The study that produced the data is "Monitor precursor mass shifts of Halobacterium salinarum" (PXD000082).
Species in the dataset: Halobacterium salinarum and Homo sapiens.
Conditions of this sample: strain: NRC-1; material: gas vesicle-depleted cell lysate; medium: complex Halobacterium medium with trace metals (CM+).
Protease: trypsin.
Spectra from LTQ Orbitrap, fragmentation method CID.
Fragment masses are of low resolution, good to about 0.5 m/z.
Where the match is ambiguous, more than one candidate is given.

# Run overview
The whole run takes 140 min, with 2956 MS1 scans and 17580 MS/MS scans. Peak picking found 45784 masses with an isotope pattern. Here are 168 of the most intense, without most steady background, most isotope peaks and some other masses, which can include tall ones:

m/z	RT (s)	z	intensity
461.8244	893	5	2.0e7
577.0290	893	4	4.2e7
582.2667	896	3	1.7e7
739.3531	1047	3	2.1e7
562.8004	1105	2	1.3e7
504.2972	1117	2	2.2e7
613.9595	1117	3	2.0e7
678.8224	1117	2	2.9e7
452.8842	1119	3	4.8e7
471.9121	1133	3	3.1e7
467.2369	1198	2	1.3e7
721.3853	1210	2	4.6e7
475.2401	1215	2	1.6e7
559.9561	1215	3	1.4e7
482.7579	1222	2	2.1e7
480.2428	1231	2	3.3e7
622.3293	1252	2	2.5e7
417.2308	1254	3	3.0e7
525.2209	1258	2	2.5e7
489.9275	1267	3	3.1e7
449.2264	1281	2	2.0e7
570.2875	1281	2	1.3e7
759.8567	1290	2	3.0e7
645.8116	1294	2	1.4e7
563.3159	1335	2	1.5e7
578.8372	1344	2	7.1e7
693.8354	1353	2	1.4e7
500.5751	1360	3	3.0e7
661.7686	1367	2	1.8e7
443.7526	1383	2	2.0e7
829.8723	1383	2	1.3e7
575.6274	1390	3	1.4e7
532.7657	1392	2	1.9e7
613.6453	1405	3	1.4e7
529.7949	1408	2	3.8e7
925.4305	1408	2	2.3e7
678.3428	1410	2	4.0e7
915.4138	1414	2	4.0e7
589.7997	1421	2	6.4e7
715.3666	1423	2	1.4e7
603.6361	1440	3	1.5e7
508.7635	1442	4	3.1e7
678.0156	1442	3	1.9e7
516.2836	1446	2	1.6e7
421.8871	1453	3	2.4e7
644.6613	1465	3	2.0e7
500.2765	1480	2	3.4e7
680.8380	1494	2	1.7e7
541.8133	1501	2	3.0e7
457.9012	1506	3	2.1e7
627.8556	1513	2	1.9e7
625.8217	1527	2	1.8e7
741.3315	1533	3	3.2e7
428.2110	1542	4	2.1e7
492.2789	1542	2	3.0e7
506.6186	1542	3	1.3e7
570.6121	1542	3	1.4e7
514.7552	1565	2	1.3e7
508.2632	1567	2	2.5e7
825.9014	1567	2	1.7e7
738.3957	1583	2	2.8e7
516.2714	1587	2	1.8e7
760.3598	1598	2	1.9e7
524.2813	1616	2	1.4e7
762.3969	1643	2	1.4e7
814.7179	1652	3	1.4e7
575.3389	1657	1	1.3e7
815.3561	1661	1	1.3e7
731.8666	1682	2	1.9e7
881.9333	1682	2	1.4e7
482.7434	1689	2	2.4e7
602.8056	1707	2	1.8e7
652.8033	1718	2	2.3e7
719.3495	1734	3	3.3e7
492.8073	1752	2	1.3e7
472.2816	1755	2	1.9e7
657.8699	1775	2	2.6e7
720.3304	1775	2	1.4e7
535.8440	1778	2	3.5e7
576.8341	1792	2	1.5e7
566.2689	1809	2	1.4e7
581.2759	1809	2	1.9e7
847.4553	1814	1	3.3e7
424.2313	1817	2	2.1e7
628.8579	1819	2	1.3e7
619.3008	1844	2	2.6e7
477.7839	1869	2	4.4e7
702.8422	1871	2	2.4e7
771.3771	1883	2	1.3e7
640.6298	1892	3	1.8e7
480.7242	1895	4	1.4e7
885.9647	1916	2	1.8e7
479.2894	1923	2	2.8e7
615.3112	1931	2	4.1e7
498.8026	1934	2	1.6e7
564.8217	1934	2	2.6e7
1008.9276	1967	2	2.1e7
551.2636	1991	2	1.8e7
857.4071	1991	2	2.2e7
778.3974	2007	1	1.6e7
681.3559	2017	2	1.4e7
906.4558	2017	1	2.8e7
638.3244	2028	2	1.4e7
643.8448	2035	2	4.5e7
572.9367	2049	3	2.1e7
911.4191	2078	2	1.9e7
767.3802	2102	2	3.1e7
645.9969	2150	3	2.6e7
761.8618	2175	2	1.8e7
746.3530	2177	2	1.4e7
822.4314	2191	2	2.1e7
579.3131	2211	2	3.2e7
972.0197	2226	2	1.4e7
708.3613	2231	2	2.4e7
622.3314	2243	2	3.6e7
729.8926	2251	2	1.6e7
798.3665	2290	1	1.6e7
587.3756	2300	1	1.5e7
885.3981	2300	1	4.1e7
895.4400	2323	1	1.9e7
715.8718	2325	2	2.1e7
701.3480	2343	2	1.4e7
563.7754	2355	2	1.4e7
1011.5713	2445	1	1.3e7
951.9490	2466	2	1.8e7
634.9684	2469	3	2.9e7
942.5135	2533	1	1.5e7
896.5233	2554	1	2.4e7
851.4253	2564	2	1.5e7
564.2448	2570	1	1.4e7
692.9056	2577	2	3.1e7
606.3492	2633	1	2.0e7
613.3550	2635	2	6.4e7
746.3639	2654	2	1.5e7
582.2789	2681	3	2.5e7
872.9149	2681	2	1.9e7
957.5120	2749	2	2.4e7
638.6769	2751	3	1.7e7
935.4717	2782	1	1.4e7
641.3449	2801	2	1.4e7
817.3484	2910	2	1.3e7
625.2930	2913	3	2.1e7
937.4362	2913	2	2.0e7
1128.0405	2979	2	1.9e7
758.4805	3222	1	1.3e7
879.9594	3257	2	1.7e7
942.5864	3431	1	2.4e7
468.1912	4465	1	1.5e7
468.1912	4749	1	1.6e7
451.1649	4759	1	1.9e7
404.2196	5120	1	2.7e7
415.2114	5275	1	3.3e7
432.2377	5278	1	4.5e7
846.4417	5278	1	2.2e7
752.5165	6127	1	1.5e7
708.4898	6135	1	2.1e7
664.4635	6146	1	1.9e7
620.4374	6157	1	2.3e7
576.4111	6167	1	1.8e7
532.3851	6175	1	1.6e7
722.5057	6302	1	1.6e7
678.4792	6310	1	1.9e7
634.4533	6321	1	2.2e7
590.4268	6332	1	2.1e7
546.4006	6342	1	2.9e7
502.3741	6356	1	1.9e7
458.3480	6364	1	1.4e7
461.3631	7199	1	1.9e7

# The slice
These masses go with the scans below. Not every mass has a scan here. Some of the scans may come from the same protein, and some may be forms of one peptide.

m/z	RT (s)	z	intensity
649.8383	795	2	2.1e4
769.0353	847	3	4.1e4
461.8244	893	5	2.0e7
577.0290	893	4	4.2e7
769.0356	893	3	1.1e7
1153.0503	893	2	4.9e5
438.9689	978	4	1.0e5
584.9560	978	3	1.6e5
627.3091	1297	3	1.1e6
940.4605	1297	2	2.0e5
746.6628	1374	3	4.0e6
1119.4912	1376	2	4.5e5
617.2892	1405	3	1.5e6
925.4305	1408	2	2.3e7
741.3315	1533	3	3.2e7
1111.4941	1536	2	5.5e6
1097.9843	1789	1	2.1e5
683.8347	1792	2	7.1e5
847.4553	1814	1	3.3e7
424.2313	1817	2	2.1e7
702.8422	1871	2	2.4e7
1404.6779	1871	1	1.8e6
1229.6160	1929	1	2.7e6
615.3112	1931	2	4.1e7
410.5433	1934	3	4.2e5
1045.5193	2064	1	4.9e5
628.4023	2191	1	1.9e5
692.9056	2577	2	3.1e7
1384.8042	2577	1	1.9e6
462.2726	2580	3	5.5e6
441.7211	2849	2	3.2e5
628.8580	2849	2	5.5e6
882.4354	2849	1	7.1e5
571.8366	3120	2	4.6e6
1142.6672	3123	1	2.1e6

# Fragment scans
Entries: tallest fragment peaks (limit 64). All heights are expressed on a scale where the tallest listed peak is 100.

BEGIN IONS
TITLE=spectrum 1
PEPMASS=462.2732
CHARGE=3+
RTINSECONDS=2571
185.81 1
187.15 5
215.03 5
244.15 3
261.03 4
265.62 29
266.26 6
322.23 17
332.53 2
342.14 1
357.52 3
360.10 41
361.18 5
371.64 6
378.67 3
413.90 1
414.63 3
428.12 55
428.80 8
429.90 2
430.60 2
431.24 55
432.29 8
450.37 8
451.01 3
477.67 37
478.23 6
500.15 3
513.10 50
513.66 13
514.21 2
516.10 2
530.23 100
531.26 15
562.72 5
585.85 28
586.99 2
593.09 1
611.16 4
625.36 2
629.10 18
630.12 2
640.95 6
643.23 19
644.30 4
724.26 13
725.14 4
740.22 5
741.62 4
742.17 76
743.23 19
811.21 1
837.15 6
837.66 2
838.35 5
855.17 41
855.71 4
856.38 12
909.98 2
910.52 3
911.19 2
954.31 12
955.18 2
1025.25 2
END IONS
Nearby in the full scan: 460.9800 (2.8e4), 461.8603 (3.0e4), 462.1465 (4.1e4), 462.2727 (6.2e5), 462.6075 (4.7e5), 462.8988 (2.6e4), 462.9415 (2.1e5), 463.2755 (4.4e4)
Best match: TLGIDELIVAVNK (0.99)
Source protein: Elongation factor 1-alpha (tuf, Q9HM89)
Fragment assignments: y5 (530.23); b7 (742.17); y4 (431.24); b8++ (428.12); b10++ (513.10); y3 (360.10); b8 (855.17); b9++ (477.67); y5++ (265.62); y11++ (585.85); y6 (643.23); b7 isotope (743.23); b6 (629.10); y6++ (322.23); y5 isotope (531.26); b7-H2O (724.26); b9 (954.31); y4 isotope (432.29); b7++ (371.64); b2 (215.03); b11++ (562.72); y3 isotope (361.18); b7-H2O isotope (725.14); y6 isotope (644.30); y2 (261.03); b5 (500.15); y7++ (378.67); b6 isotope (630.12); b10 (1025.25); b9 isotope (955.18)

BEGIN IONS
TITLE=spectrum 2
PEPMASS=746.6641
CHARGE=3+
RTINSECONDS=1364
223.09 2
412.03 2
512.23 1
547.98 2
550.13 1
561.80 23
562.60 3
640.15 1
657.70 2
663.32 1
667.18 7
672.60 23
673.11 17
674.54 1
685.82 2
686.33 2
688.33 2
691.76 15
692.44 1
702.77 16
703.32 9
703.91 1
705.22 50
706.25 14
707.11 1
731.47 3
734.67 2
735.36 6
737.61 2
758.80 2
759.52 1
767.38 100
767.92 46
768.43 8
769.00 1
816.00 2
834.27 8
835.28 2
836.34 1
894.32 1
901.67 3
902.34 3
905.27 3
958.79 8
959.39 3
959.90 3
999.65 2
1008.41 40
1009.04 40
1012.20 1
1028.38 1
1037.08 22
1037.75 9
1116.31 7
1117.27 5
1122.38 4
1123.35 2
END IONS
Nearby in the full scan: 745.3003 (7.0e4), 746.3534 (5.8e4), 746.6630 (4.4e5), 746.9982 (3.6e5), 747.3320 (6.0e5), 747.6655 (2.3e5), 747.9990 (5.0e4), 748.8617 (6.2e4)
Best match: TIEM[Oxidation]HHEEVPNAEPGDNVGF (0.98)
Source protein: Elongation factor 1-alpha (tuf, Q9HM89)
Fragment assignments: b13++ (767.38); y7 (705.22); b18++ (1008.41); b9++ (561.80); b18+++ (672.60); b19++ (1037.08); b12++ (702.77); b19+++ (691.76); y7 isotope (706.25); b17++ (958.79); y8 (834.27); y11 (1116.31); b11++ (667.18); y11 isotope (1117.27); b9 (1122.38); b16++ (901.67); y9 (905.27); y8 isotope (835.28); b9 isotope (1123.35); y2 (223.09)

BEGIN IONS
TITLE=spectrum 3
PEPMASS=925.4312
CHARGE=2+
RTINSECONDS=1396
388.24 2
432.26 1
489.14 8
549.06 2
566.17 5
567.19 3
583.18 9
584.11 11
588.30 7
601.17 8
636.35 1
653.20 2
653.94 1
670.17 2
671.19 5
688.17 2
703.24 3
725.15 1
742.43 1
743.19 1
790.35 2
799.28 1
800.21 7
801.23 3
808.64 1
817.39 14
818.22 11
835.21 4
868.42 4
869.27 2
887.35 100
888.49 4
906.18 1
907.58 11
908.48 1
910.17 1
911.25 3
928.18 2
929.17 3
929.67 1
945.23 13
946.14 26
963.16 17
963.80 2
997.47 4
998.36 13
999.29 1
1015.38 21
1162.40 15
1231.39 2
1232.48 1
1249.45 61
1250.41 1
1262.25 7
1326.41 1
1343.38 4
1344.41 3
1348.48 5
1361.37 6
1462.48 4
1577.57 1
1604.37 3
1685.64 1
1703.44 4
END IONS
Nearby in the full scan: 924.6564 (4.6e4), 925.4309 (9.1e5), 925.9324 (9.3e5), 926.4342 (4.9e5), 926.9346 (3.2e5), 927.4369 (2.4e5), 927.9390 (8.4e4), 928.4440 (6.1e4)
Best match: NTGDNVSFQPSDVGGEVK (0.99)
Source protein: Elongation factor 1-alpha (tuf, Q9HM89)
Fragment assignments: y9 (887.35); y12 (1249.45); b9-NH3 (946.14); y10 (1015.38); b9 (963.16); y11 (1162.40); b8-H2O (817.39); b9-H2O (945.23); y10-NH3 (998.36); b6-NH3 (584.11); b6-H2O (583.18); y5 (489.14); b6 (601.17); b12 (1262.25); y6 (588.30); b13 (1361.37); b7-NH3 (671.19); y13 (1348.48); y14 (1462.48); y17++ (868.42); b13-H2O (1343.38); y9 isotope (888.49); b8 (835.21); y10-H2O (997.47); b17 (1703.44); b16 (1604.37); y7 (703.24); y12-H2O (1231.39); b7-H2O (670.17); y8 (790.35); y12 isotope (1250.41); y10-NH3 isotope (999.29)

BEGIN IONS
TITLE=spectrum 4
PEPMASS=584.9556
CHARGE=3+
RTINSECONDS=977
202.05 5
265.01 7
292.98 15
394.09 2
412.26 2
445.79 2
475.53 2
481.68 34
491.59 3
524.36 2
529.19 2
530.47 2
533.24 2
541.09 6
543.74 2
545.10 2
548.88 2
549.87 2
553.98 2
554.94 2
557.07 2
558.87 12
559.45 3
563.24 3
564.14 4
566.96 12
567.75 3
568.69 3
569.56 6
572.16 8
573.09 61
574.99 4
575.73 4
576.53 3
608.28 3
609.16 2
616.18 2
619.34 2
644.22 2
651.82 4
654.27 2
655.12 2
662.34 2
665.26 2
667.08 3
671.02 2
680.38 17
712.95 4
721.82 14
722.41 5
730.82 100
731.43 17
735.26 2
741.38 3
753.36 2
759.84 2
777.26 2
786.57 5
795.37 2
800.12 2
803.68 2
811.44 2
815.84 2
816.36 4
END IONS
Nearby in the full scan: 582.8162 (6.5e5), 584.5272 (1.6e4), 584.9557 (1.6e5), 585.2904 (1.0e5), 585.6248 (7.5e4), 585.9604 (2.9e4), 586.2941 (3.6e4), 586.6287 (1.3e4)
Best match: YETGSVPEHVIEQHK (0.99)
Source protein: Elongation factor 1-alpha (tuf, Q9HM89)
Fragment assignments: y13++ (730.82); y13-H2O+++ (481.68); y12++ (680.38); b2 (292.98); y13-H2O++ (721.82); y9++ (558.87); y11++ (651.82); y6 (753.36); b6-H2O (619.34)

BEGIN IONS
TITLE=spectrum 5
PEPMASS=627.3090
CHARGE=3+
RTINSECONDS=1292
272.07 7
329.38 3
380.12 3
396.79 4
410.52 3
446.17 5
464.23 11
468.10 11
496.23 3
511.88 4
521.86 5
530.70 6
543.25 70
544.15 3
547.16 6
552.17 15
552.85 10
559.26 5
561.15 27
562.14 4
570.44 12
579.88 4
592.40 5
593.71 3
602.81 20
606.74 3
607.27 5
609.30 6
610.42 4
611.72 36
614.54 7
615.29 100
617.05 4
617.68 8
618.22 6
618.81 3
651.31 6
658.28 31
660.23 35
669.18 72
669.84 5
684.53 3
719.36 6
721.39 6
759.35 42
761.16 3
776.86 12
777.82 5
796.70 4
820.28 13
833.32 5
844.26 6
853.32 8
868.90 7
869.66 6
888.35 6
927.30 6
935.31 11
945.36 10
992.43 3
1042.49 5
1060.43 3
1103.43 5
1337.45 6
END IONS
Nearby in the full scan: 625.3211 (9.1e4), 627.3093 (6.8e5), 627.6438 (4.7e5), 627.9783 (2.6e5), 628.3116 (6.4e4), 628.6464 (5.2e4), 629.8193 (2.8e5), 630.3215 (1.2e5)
Best match: GEAHVINVDGETDPSALR (0.99)
Source protein: carbonic anhydrase (cynT, A0A510N5K3)
Fragment assignments: b13++ (669.18); y5 (543.25); y7 (759.35); b12++ (611.72); b13-H2O++ (660.23); y6 (658.28); b11++ (561.15); b12-H2O++ (602.81); b11-H2O++ (552.17); b8 (820.28); b9++ (468.10); y9-H2O++ (464.23); b9 (935.31); y9 (945.36); b17++ (853.32); y5++ (272.07); b13 (1337.45); y8 (888.35); b7 (721.39); y10++ (530.70); b6 (607.27); b11-H2O (1103.43); y4 (446.17); b16++ (796.70); b10 (992.43); y5 isotope (544.15); y7++ (380.12); y10 (1060.43)

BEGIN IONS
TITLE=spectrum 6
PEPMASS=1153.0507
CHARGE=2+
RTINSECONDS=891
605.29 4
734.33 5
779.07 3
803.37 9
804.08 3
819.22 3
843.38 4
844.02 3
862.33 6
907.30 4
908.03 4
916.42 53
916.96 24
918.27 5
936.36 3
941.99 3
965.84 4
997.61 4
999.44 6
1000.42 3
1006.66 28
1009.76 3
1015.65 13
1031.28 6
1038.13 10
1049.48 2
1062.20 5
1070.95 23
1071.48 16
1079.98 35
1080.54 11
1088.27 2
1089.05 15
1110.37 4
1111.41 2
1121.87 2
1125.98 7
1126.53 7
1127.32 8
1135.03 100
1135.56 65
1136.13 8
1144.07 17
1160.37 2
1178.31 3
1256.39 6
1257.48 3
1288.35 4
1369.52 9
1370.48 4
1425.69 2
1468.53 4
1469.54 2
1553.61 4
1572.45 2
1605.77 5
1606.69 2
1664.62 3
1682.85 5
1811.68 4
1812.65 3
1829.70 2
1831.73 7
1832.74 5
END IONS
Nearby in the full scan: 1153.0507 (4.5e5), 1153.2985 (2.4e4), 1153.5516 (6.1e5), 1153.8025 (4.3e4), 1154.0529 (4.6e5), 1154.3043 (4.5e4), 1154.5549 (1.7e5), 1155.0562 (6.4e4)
Best match: ETGSVPEHVIEQHKEEAEEK (0.99)
Source protein: Elongation factor 1-alpha (tuf, Q9HM89)
Fragment assignments: y15++ (916.42); b19++ (1079.98); b19-H2O++ (1070.95); parent-H2O++ (1144.07); b18++ (1015.65); y18++ (1038.13); y13++ (803.37); y11 (1369.52); y9 (1127.32); y15 (1831.73); b10-H2O (1031.28); y8 (999.44); y10 (1256.39); y7 (862.33); y13 (1605.77); b9-H2O (918.27); y6 (734.33); y15 isotope (1832.74); b14-H2O (1553.61); y9-NH3 (1110.37); y5 (605.29); y11 isotope (1370.48); b16-H2O (1811.68); y16++ (965.84); y12 (1468.53); b12-H2O (1288.35); b9 (936.36); b8-H2O (819.22); b11 (1178.31); y10 isotope (1257.48); y8 isotope (1000.42); b16 (1829.70); b10 (1049.48); b13-H2O (1425.69); y12 isotope (1469.54); y13 isotope (1606.69); y9-NH3 isotope (1111.41); b11-H2O (1160.37)

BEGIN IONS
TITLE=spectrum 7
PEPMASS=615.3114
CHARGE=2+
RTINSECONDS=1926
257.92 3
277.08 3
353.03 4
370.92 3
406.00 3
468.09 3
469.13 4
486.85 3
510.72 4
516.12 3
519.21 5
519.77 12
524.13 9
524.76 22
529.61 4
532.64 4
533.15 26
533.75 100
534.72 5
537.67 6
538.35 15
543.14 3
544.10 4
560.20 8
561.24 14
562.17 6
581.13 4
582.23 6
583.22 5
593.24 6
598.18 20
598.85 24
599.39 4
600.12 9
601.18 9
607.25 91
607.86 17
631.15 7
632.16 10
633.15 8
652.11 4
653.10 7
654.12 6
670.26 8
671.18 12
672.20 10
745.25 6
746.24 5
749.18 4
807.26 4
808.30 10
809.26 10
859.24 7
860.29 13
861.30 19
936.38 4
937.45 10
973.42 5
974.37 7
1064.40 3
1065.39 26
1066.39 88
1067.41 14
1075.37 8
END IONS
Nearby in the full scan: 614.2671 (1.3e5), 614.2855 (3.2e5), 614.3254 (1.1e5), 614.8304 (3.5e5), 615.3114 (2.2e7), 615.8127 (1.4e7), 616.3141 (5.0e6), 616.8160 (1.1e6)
Best match: GVTIDIAHQEF (0.99)
Source protein: Elongation factor 1-alpha (tuf, Q9HM89)
Fragment assignments: parent-NH3++ (607.25); y4 (560.20); b7 (670.26); y5 (631.15); y2-H2O (277.08); y4-NH3 (543.14); y8++ (486.85); b10 (1064.40)

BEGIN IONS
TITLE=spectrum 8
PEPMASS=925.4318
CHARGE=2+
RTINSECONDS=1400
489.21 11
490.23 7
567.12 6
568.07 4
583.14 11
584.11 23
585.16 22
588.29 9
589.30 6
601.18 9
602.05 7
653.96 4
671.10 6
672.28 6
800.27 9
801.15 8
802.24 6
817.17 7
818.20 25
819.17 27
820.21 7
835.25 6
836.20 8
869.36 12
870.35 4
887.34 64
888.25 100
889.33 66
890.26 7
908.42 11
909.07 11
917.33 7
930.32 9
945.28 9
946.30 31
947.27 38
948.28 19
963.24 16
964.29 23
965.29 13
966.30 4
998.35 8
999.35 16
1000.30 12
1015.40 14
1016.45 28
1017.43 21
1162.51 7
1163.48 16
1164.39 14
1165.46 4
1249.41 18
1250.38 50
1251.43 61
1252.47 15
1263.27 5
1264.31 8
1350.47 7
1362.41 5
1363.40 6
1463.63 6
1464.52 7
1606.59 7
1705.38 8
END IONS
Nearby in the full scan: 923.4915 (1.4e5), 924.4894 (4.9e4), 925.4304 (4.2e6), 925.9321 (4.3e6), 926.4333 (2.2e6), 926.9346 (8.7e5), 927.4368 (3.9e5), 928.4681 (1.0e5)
The same precursor as scan 3 and at about the same time. The peaks in common include scan 3's b8, b9, y5, y6, y9, y10, y11 and y12.
Best match: NTGDNVSFQPSDVGGEVK (0.90)
Source protein: Elongation factor 1-alpha (tuf, Q9HM89)
Fragment assignments: y9 (887.34); b9-NH3 (946.30); b8-NH3 (818.20); b6-NH3 (584.11); y12 (1249.41); b9 (963.24); y10 (1015.40); y9-H2O (869.36); y5 (489.21); b6-H2O (583.14); b6 (601.18); y6 (588.29); b9-H2O (945.28); y10-NH3 (998.35); y11 (1162.51); b8-H2O (817.17); b7-NH3 (671.10); b8 (835.25)

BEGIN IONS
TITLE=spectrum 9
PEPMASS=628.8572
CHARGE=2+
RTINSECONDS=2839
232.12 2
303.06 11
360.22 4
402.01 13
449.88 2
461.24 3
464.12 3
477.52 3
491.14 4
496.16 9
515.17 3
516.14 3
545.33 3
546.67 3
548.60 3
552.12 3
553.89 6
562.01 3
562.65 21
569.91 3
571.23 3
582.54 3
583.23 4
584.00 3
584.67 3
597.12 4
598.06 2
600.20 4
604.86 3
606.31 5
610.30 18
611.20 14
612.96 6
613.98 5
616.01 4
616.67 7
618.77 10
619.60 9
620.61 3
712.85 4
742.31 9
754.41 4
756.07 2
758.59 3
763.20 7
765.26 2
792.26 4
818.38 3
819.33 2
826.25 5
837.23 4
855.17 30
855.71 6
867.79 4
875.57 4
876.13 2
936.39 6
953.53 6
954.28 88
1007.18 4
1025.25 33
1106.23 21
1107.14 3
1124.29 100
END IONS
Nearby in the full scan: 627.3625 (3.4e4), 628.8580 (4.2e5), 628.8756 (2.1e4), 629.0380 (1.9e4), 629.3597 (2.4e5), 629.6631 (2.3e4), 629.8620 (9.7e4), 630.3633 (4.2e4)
Relative to scan 1, the neutral mass is about 128.10 Da lighter. Recurring here: scan 1's b7, b8, b9 and b10. Shifted by that mass: that scan's y4 to 303.06 (y3 here), y5 to 402.01 (y4 here), y6 to 515.17 (y5 here).
Best match: TLGIDELIVAVN (0.70); or another sequence or form (0.30)
Source protein: Elongation factor 1-alpha (tuf, Q9HM89), if the peptide is right
Fragment assignments: b11 (1124.29); b9 (954.28); b10 (1025.25); b8 (855.17); b11-H2O (1106.23); y4 (402.01); y3 (303.06); b7 (742.31); b9-H2O (936.39); b8-H2O (837.23); b11-H2O isotope (1107.14); y5 (515.17)

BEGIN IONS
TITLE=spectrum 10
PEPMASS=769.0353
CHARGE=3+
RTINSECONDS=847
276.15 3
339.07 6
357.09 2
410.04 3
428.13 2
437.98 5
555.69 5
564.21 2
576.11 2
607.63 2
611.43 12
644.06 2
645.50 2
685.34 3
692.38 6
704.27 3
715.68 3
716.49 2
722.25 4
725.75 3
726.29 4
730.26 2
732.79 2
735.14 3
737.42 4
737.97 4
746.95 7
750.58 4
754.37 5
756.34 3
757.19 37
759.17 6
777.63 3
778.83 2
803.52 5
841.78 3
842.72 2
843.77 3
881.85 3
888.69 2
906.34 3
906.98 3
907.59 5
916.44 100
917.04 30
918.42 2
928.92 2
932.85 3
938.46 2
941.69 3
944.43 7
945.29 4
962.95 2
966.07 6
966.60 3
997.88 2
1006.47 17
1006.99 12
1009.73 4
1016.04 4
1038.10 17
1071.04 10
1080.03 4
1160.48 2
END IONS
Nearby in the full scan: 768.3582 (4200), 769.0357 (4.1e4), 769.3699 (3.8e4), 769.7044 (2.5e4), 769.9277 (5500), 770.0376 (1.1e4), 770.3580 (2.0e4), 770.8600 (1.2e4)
The same neutral mass as scan 6, at another charge. Shared peaks include scan 6's y13++, y15++, y16++ and y18++.
Best match: ETGSVPEHVIEQHKEEAEEK (0.99)
Source protein: Elongation factor 1-alpha (tuf, Q9HM89)
Fragment assignments: y15++ (916.44); y18++ (1038.10); b18-H2O++ (1006.47); y15+++ (611.43); b19-H2O++ (1071.04); y16++ (966.07); y13++ (803.52); y17++ (1009.73); y11++ (685.34); y2 (276.15); b9-H2O (918.42)

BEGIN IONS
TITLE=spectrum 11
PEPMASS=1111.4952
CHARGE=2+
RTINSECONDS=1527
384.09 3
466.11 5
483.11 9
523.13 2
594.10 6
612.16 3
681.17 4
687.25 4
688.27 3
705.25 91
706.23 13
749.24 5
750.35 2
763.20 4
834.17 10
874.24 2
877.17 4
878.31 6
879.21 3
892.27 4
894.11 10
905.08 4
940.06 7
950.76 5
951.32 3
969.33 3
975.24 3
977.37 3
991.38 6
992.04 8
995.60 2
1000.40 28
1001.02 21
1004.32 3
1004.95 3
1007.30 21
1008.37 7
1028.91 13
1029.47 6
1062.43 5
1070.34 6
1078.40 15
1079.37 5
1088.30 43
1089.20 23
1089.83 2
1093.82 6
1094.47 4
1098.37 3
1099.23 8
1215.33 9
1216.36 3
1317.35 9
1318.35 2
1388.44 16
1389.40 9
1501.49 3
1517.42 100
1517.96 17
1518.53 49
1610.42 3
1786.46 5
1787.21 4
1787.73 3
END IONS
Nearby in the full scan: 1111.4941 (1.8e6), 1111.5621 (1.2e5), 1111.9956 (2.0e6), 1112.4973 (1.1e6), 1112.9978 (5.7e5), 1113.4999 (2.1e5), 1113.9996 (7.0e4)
Against scan 2, the neutral mass is about 15.99 Da lighter. Shared peaks include scan 2's y7, y8 and y9. Shifted by that mass, divided by the ion's charge: that scan's b16++ to 894.11, b18++ to 1000.40, b19++ to 1028.91.
Best match: TIEMHHEEVPNAEPGDNVGF (0.99)
Source protein: Elongation factor 1-alpha (tuf, Q9HM89)
Fragment assignments: b13 (1517.42); y7 (705.25); b9-H2O (1088.30); b18++ (1000.40); b9-H2O isotope (1089.20); b8 (1007.30); b12 (1388.44); a9 (1078.40); y7 isotope (706.23); b19++ (1028.91); b16++ (894.11); y8 (834.17); b12 isotope (1389.40); y12 (1215.33); b11 (1317.35); y11-NH3 (1099.23); b8 isotope (1008.37); b7 (878.31); b5-H2O (594.10); b16 (1786.46); b6 (749.24); y9 (905.08); y7-H2O (687.25); b5 (612.16); b7 isotope (879.21); y12 isotope (1216.36); y11-H2O (1098.37); y15 (1610.42); y18++ (1004.32); b11 isotope (1318.35); b6 isotope (750.35); y16++ (874.24)

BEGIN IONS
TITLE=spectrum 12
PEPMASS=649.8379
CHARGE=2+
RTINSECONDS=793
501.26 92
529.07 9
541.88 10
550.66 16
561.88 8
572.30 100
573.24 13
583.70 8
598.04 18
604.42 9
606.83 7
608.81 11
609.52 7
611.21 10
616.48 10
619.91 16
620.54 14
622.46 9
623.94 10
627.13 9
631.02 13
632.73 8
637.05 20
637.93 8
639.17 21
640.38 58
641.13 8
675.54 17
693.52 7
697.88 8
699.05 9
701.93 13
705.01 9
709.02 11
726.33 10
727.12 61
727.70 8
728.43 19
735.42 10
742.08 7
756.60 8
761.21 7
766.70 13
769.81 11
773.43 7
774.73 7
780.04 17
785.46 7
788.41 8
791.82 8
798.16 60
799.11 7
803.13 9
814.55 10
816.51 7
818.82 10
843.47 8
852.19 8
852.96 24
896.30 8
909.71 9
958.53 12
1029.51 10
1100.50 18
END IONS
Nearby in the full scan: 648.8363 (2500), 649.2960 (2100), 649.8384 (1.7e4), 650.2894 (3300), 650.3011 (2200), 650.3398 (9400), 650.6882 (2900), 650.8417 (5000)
Best match: VVAADDGVAPQTR (0.99)
Source protein: Elongation factor 1-alpha (tuf, Q9HM89)
Fragment assignments: y5 (572.30); y4 (501.26); parent-H2O++ (640.38); y7 (728.43); y11 (1100.50); y5 isotope (573.24); y9 (958.53); y10 (1029.51); y8 (843.47)

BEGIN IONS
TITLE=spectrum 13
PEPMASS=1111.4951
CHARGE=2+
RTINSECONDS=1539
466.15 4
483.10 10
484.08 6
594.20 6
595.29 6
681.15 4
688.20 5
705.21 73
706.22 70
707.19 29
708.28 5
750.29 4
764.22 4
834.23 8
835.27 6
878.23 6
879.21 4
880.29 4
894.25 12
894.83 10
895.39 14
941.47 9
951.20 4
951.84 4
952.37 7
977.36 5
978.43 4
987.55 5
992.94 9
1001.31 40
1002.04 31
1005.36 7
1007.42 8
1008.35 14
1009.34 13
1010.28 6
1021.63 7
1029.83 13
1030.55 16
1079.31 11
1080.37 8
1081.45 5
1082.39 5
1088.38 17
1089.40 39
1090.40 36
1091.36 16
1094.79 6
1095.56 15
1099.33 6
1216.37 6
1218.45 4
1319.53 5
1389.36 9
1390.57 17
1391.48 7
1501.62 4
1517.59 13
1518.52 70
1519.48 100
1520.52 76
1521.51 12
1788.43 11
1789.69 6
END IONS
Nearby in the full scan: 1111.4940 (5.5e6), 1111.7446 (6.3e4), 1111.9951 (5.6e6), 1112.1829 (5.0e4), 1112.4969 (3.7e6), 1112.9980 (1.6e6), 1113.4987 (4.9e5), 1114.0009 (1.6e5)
Same precursor as scan 11 and at about the same time. The peaks in common include scan 11's b7, b8, b13, b16++, y7 and y8.
Best match: TIEMHHEEVPNAEPGDNVGF (0.85); or another sequence or form (0.15)
Source protein: Elongation factor 1-alpha (tuf, Q9HM89)
Fragment assignments: y7 (705.21); b9-H2O (1088.38); b13 (1517.59); b16++ (894.25); b8 (1007.42); y8 (834.23); b5-NH3 (595.29); y11-NH3 (1099.33); b5-H2O (594.20); b7 (878.23); y7-NH3 (688.20)

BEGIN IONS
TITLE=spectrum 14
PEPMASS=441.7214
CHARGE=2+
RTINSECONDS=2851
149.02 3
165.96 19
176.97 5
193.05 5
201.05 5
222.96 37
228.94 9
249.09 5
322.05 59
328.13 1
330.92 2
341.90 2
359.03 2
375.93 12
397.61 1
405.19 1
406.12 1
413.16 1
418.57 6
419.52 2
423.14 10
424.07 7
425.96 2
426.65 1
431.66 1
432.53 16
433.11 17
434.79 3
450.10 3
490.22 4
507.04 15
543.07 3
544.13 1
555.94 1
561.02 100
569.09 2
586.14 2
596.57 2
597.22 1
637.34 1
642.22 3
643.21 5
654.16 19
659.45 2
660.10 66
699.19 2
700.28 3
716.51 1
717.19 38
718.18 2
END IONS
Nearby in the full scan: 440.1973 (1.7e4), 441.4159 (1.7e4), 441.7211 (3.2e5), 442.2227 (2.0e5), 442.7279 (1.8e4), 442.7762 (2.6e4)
Best match: DLFGQVGF (0.99)
Source protein: Elongation factor 1-alpha (tuf, Q9HM89)
Fragment assignments: b5 (561.02); b6 (660.10); y3 (322.05); b7 (717.19); y2 (222.96); y1 (165.96); y6 (654.16); parent-H2O++ (432.53); y5 (507.04); b3 (375.93); b2 (228.94); a2 (201.05); b6-NH3 (643.21); b5-H2O (543.07); y4 (450.10); b7-NH3 (700.28); b6-H2O (642.22); b7-H2O (699.19); b7 isotope (718.18)

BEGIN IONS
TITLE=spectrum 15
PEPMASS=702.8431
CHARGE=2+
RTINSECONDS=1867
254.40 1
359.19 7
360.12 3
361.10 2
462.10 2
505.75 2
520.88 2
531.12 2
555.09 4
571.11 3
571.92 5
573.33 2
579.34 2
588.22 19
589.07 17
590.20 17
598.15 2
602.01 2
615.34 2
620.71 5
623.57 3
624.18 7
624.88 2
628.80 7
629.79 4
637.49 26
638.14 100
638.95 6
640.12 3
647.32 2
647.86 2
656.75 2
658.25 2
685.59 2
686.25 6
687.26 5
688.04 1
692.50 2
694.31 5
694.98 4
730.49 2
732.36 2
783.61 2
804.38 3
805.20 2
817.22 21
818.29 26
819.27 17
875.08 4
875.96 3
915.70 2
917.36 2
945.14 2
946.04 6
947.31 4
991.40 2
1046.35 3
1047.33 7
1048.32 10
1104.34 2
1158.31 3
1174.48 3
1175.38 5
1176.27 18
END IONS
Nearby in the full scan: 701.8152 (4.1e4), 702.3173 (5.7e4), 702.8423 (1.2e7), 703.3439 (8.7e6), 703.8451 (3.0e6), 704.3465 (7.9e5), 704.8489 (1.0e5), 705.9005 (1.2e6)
Best match: NMITGASQADNAVL (0.85); or another sequence or form (0.15)
Source protein: Elongation factor 1-alpha (tuf, Q9HM89)
Fragment assignments: y8 (817.22); b6 (588.22); b3 (359.19); b6-NH3 (571.11); y11 (1046.35); b12 (1174.48); b7-NH3 (658.25); a7 (647.32)

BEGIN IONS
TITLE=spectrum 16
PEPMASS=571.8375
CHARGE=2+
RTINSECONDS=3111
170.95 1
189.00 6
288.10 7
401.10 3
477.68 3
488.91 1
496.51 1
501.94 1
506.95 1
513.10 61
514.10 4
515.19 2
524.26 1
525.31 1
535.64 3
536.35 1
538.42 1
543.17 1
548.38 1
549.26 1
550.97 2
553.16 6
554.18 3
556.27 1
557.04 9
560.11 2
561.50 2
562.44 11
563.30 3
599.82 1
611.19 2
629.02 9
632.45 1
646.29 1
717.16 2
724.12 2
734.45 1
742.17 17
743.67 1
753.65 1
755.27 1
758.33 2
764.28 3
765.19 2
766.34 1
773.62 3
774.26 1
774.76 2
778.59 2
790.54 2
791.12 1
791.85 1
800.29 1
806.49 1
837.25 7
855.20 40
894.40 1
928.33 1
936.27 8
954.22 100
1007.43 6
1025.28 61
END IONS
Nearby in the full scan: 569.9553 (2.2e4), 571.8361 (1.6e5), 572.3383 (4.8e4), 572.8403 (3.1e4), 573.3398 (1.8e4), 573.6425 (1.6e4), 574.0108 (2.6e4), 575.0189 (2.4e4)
Against scan 1, the neutral mass is about 242.14 Da lighter. Recurring here: scan 1's b6, b7, b8, b9 and b10. Shifted by that mass: that scan's y4 to 189.00 (y2 here), y5 to 288.10 (y3 here), y6 to 401.10 (y4 here).
Best match: TLGIDELIVAV (0.99)
Source protein: Elongation factor 1-alpha (tuf, Q9HM89)
Fragment assignments: b9 (954.22); b10 (1025.28); b8 (855.20); b7 (742.17); parent-H2O++ (562.44); b6 (629.02); b9-H2O (936.27); b8-H2O (837.25); y3 (288.10); b10-H2O (1007.43); y2 (189.00); y4 (401.10); y7 (758.33)

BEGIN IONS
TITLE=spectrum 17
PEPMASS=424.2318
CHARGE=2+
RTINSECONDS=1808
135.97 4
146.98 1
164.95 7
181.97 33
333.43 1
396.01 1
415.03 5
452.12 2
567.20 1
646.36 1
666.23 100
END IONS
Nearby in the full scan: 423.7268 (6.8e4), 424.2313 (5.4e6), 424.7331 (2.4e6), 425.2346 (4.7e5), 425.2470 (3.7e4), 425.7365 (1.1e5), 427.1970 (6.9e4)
Best match: LPIQDVY (0.95)
Source protein: Elongation factor 1-alpha (tuf, Q9HM89) (or a close relative)
Fragment assignments: b6 (666.23); y1 (181.97); y1-NH3 (164.95); parent-H2O++ (415.03); imm(Y) (135.97); b4 (452.12); b5 (567.20); y3 (396.01)

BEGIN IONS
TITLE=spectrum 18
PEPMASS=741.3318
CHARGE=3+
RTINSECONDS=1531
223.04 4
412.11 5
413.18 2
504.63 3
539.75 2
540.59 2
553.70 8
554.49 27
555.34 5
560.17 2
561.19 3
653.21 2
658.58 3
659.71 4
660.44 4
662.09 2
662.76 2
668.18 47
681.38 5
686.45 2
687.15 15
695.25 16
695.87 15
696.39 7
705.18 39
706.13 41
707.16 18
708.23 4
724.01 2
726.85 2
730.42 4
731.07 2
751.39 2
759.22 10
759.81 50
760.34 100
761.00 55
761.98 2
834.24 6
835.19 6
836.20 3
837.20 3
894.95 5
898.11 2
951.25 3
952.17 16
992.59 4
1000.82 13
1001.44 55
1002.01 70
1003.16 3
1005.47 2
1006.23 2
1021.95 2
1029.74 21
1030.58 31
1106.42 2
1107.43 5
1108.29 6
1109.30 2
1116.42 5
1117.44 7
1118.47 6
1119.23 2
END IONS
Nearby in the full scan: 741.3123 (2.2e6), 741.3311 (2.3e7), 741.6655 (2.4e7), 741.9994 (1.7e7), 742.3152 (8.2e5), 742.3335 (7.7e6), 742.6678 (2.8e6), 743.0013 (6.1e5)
Same neutral mass as scan 11, at another charge and at about the same time. Shared peaks include scan 11's b18++, y7 and y8.
Best match: TIEMHHEEVPNAEPGDNVGF (0.65); or another sequence or form (0.35)
Source protein: Elongation factor 1-alpha (tuf, Q9HM89), if the peptide is right
Fragment assignments: b13++ (759.81); y7 (705.18); b12++ (695.25); y7-H2O (687.15); b18++ (1000.82); y8 (834.24); y11 (1116.42); y2 (223.04); b9 (1106.42)

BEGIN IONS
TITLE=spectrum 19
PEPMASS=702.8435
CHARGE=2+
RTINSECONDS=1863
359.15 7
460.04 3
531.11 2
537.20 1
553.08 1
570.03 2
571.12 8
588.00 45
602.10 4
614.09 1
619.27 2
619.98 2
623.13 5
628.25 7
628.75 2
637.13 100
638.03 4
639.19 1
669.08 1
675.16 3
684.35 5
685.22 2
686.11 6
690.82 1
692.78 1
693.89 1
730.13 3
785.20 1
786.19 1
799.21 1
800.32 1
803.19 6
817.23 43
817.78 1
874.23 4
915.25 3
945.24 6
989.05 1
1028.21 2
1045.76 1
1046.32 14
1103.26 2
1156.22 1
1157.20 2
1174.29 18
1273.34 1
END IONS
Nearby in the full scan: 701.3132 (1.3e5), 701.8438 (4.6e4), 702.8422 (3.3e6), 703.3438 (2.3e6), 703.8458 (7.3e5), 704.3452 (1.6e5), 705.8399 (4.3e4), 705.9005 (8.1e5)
Same precursor as scan 15 and at about the same time. Shared peaks include that scan's b3, b6, b12, y8 and y11.
Best match: NMITGASQADNAVL (0.99)
Source protein: Elongation factor 1-alpha (tuf, Q9HM89)
Fragment assignments: b6 (588.00); y8 (817.23); b12 (1174.29); y11 (1046.32); b6-NH3 (571.12); b3 (359.15); y10 (945.24); b8 (803.19); b9 (874.23); y6 (602.10); y7 (730.13); b4 (460.04); b7 (675.16); b11 (1103.26); y5 (531.11)

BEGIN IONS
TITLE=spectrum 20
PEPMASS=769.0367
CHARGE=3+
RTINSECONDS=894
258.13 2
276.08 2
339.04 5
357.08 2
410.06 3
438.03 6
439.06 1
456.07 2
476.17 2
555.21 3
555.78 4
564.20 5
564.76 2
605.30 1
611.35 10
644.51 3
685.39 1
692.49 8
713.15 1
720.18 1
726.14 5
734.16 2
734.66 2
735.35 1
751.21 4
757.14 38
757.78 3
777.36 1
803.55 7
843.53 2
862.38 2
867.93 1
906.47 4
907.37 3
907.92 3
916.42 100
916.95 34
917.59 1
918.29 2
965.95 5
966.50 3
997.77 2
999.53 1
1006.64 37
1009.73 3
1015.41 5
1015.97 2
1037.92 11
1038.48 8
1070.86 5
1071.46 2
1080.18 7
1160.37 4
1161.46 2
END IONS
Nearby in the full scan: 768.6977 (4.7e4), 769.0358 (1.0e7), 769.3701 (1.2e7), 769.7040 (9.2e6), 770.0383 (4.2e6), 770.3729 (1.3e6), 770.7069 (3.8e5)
Same neutral mass as scan 6, in a different charge state and at about the same time. Recurring here: scan 6's b18++, y6, y7, y13++, y15++, y16++ and y18++.
Best match: ETGSVPEHVIEQHKEEAEEK (0.99)
Source protein: Elongation factor 1-alpha (tuf, Q9HM89)
Fragment assignments: y15++ (916.42); b18-H2O++ (1006.64); y18++ (1037.92); y15+++ (611.35); y13++ (803.55); b18++ (1015.41); y16++ (965.95); b16-H2O++ (906.47); y17++ (1009.73); y2 (276.08); y7 (862.38); y6 (734.16)

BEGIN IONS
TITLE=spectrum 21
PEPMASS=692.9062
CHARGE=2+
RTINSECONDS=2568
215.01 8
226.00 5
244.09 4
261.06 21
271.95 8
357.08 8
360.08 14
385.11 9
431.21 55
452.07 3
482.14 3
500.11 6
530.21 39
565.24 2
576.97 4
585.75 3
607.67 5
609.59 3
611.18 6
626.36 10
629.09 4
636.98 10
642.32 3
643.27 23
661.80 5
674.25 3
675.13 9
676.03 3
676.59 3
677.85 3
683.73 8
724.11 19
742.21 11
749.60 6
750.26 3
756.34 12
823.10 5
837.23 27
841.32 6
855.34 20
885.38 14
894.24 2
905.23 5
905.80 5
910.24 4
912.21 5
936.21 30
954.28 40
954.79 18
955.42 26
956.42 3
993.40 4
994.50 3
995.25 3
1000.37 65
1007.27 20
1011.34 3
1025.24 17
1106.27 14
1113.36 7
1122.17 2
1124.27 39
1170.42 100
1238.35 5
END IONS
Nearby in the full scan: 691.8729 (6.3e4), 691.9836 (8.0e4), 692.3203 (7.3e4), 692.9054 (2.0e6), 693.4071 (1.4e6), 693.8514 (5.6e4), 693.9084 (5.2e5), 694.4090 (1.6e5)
Same neutral mass as scan 1, at another charge and at about the same time. Recurring here: scan 1's b8, b9, y2, y3, y4, y5, y6 and y11++.
Best match: TLGIDELIVAVNK (0.99)
Source protein: Elongation factor 1-alpha (tuf, Q9HM89)
Fragment assignments: y11 (1170.42); y9 (1000.37); y4 (431.21); b9 (954.28); y5 (530.21); b8-H2O (837.23); y6 (643.27); y2 (261.06); b8 (855.34); y3 (360.08); y8 (885.38); y7 (756.34); b7 (742.21); b4 (385.11); b2 (215.01); b3 (271.95); parent-H2O++ (683.73); a4 (357.08); b5 (500.11); b6-H2O (611.18); b6 (629.09); y12++ (642.32); b5-H2O (482.14); y11++ (585.75)

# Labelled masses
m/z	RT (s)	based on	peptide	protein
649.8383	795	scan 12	VVAADDGVAPQTR	tuf
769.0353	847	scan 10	ETGSVPEHVIEQHKEEAEEK	tuf
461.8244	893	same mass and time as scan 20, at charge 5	ETGSVPEHVIEQHKEEAEEK	tuf
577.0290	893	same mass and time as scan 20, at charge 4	ETGSVPEHVIEQHKEEAEEK	tuf
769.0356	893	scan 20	ETGSVPEHVIEQHKEEAEEK	tuf
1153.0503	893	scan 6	ETGSVPEHVIEQHKEEAEEK	tuf
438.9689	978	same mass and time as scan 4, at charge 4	YETGSVPEHVIEQHK	tuf
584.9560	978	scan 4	YETGSVPEHVIEQHK	tuf
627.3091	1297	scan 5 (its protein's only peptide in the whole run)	GEAHVINVDGETDPSALR	cynT (rests on one peptide)
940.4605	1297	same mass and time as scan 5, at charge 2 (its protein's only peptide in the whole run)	GEAHVINVDGETDPSALR	cynT (rests on one peptide)
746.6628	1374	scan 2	TIEM[Oxidation]HHEEVPNAEPGDNVGF	tuf
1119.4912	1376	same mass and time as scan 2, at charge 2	TIEM[Oxidation]HHEEVPNAEPGDNVGF	tuf
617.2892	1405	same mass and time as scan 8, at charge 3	NTGDNVSFQPSDVGGEVK	tuf
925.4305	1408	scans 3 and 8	NTGDNVSFQPSDVGGEVK	tuf
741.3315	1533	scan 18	TIEMHHEEVPNAEPGDNVGF (uncertain)	tuf, if the peptide is right
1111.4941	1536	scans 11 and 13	TIEMHHEEVPNAEPGDNVGF	tuf
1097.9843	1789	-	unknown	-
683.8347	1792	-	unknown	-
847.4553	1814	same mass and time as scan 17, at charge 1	LPIQDVY	tuf (or a close relative)
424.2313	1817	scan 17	LPIQDVY	tuf (or a close relative)
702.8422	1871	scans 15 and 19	NMITGASQADNAVL	tuf
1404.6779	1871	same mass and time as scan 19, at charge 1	NMITGASQADNAVL	tuf
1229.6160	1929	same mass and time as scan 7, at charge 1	GVTIDIAHQEF	tuf
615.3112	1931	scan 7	GVTIDIAHQEF	tuf
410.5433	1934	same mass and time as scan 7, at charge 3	GVTIDIAHQEF	tuf
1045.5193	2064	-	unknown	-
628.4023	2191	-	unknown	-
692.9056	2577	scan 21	TLGIDELIVAVNK	tuf
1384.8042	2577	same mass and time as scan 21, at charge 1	TLGIDELIVAVNK	tuf
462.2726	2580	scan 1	TLGIDELIVAVNK	tuf
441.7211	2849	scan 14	DLFGQVGF	tuf
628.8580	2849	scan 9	TLGIDELIVAVN (uncertain)	tuf, if the peptide is right
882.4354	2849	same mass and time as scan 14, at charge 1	DLFGQVGF	tuf
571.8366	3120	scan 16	TLGIDELIVAV	tuf
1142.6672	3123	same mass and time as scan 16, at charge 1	TLGIDELIVAV	tuf

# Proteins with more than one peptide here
- Scans 1, 2, 3, 4, 6, 7, 8, 10, 11, 12, 13, 14, 15, 16, 17, 19, 20 and 21: 11 peptides of Elongation factor 1-alpha (tuf, Q9HM89). These scans cover residues 28-48, 69-79, 100-126, 134-146, 166-173, 226-232 and 251-288 of its 421 residues. 1 of the peptides could also come from a close relative. Scans 9 and 18 may belong here too.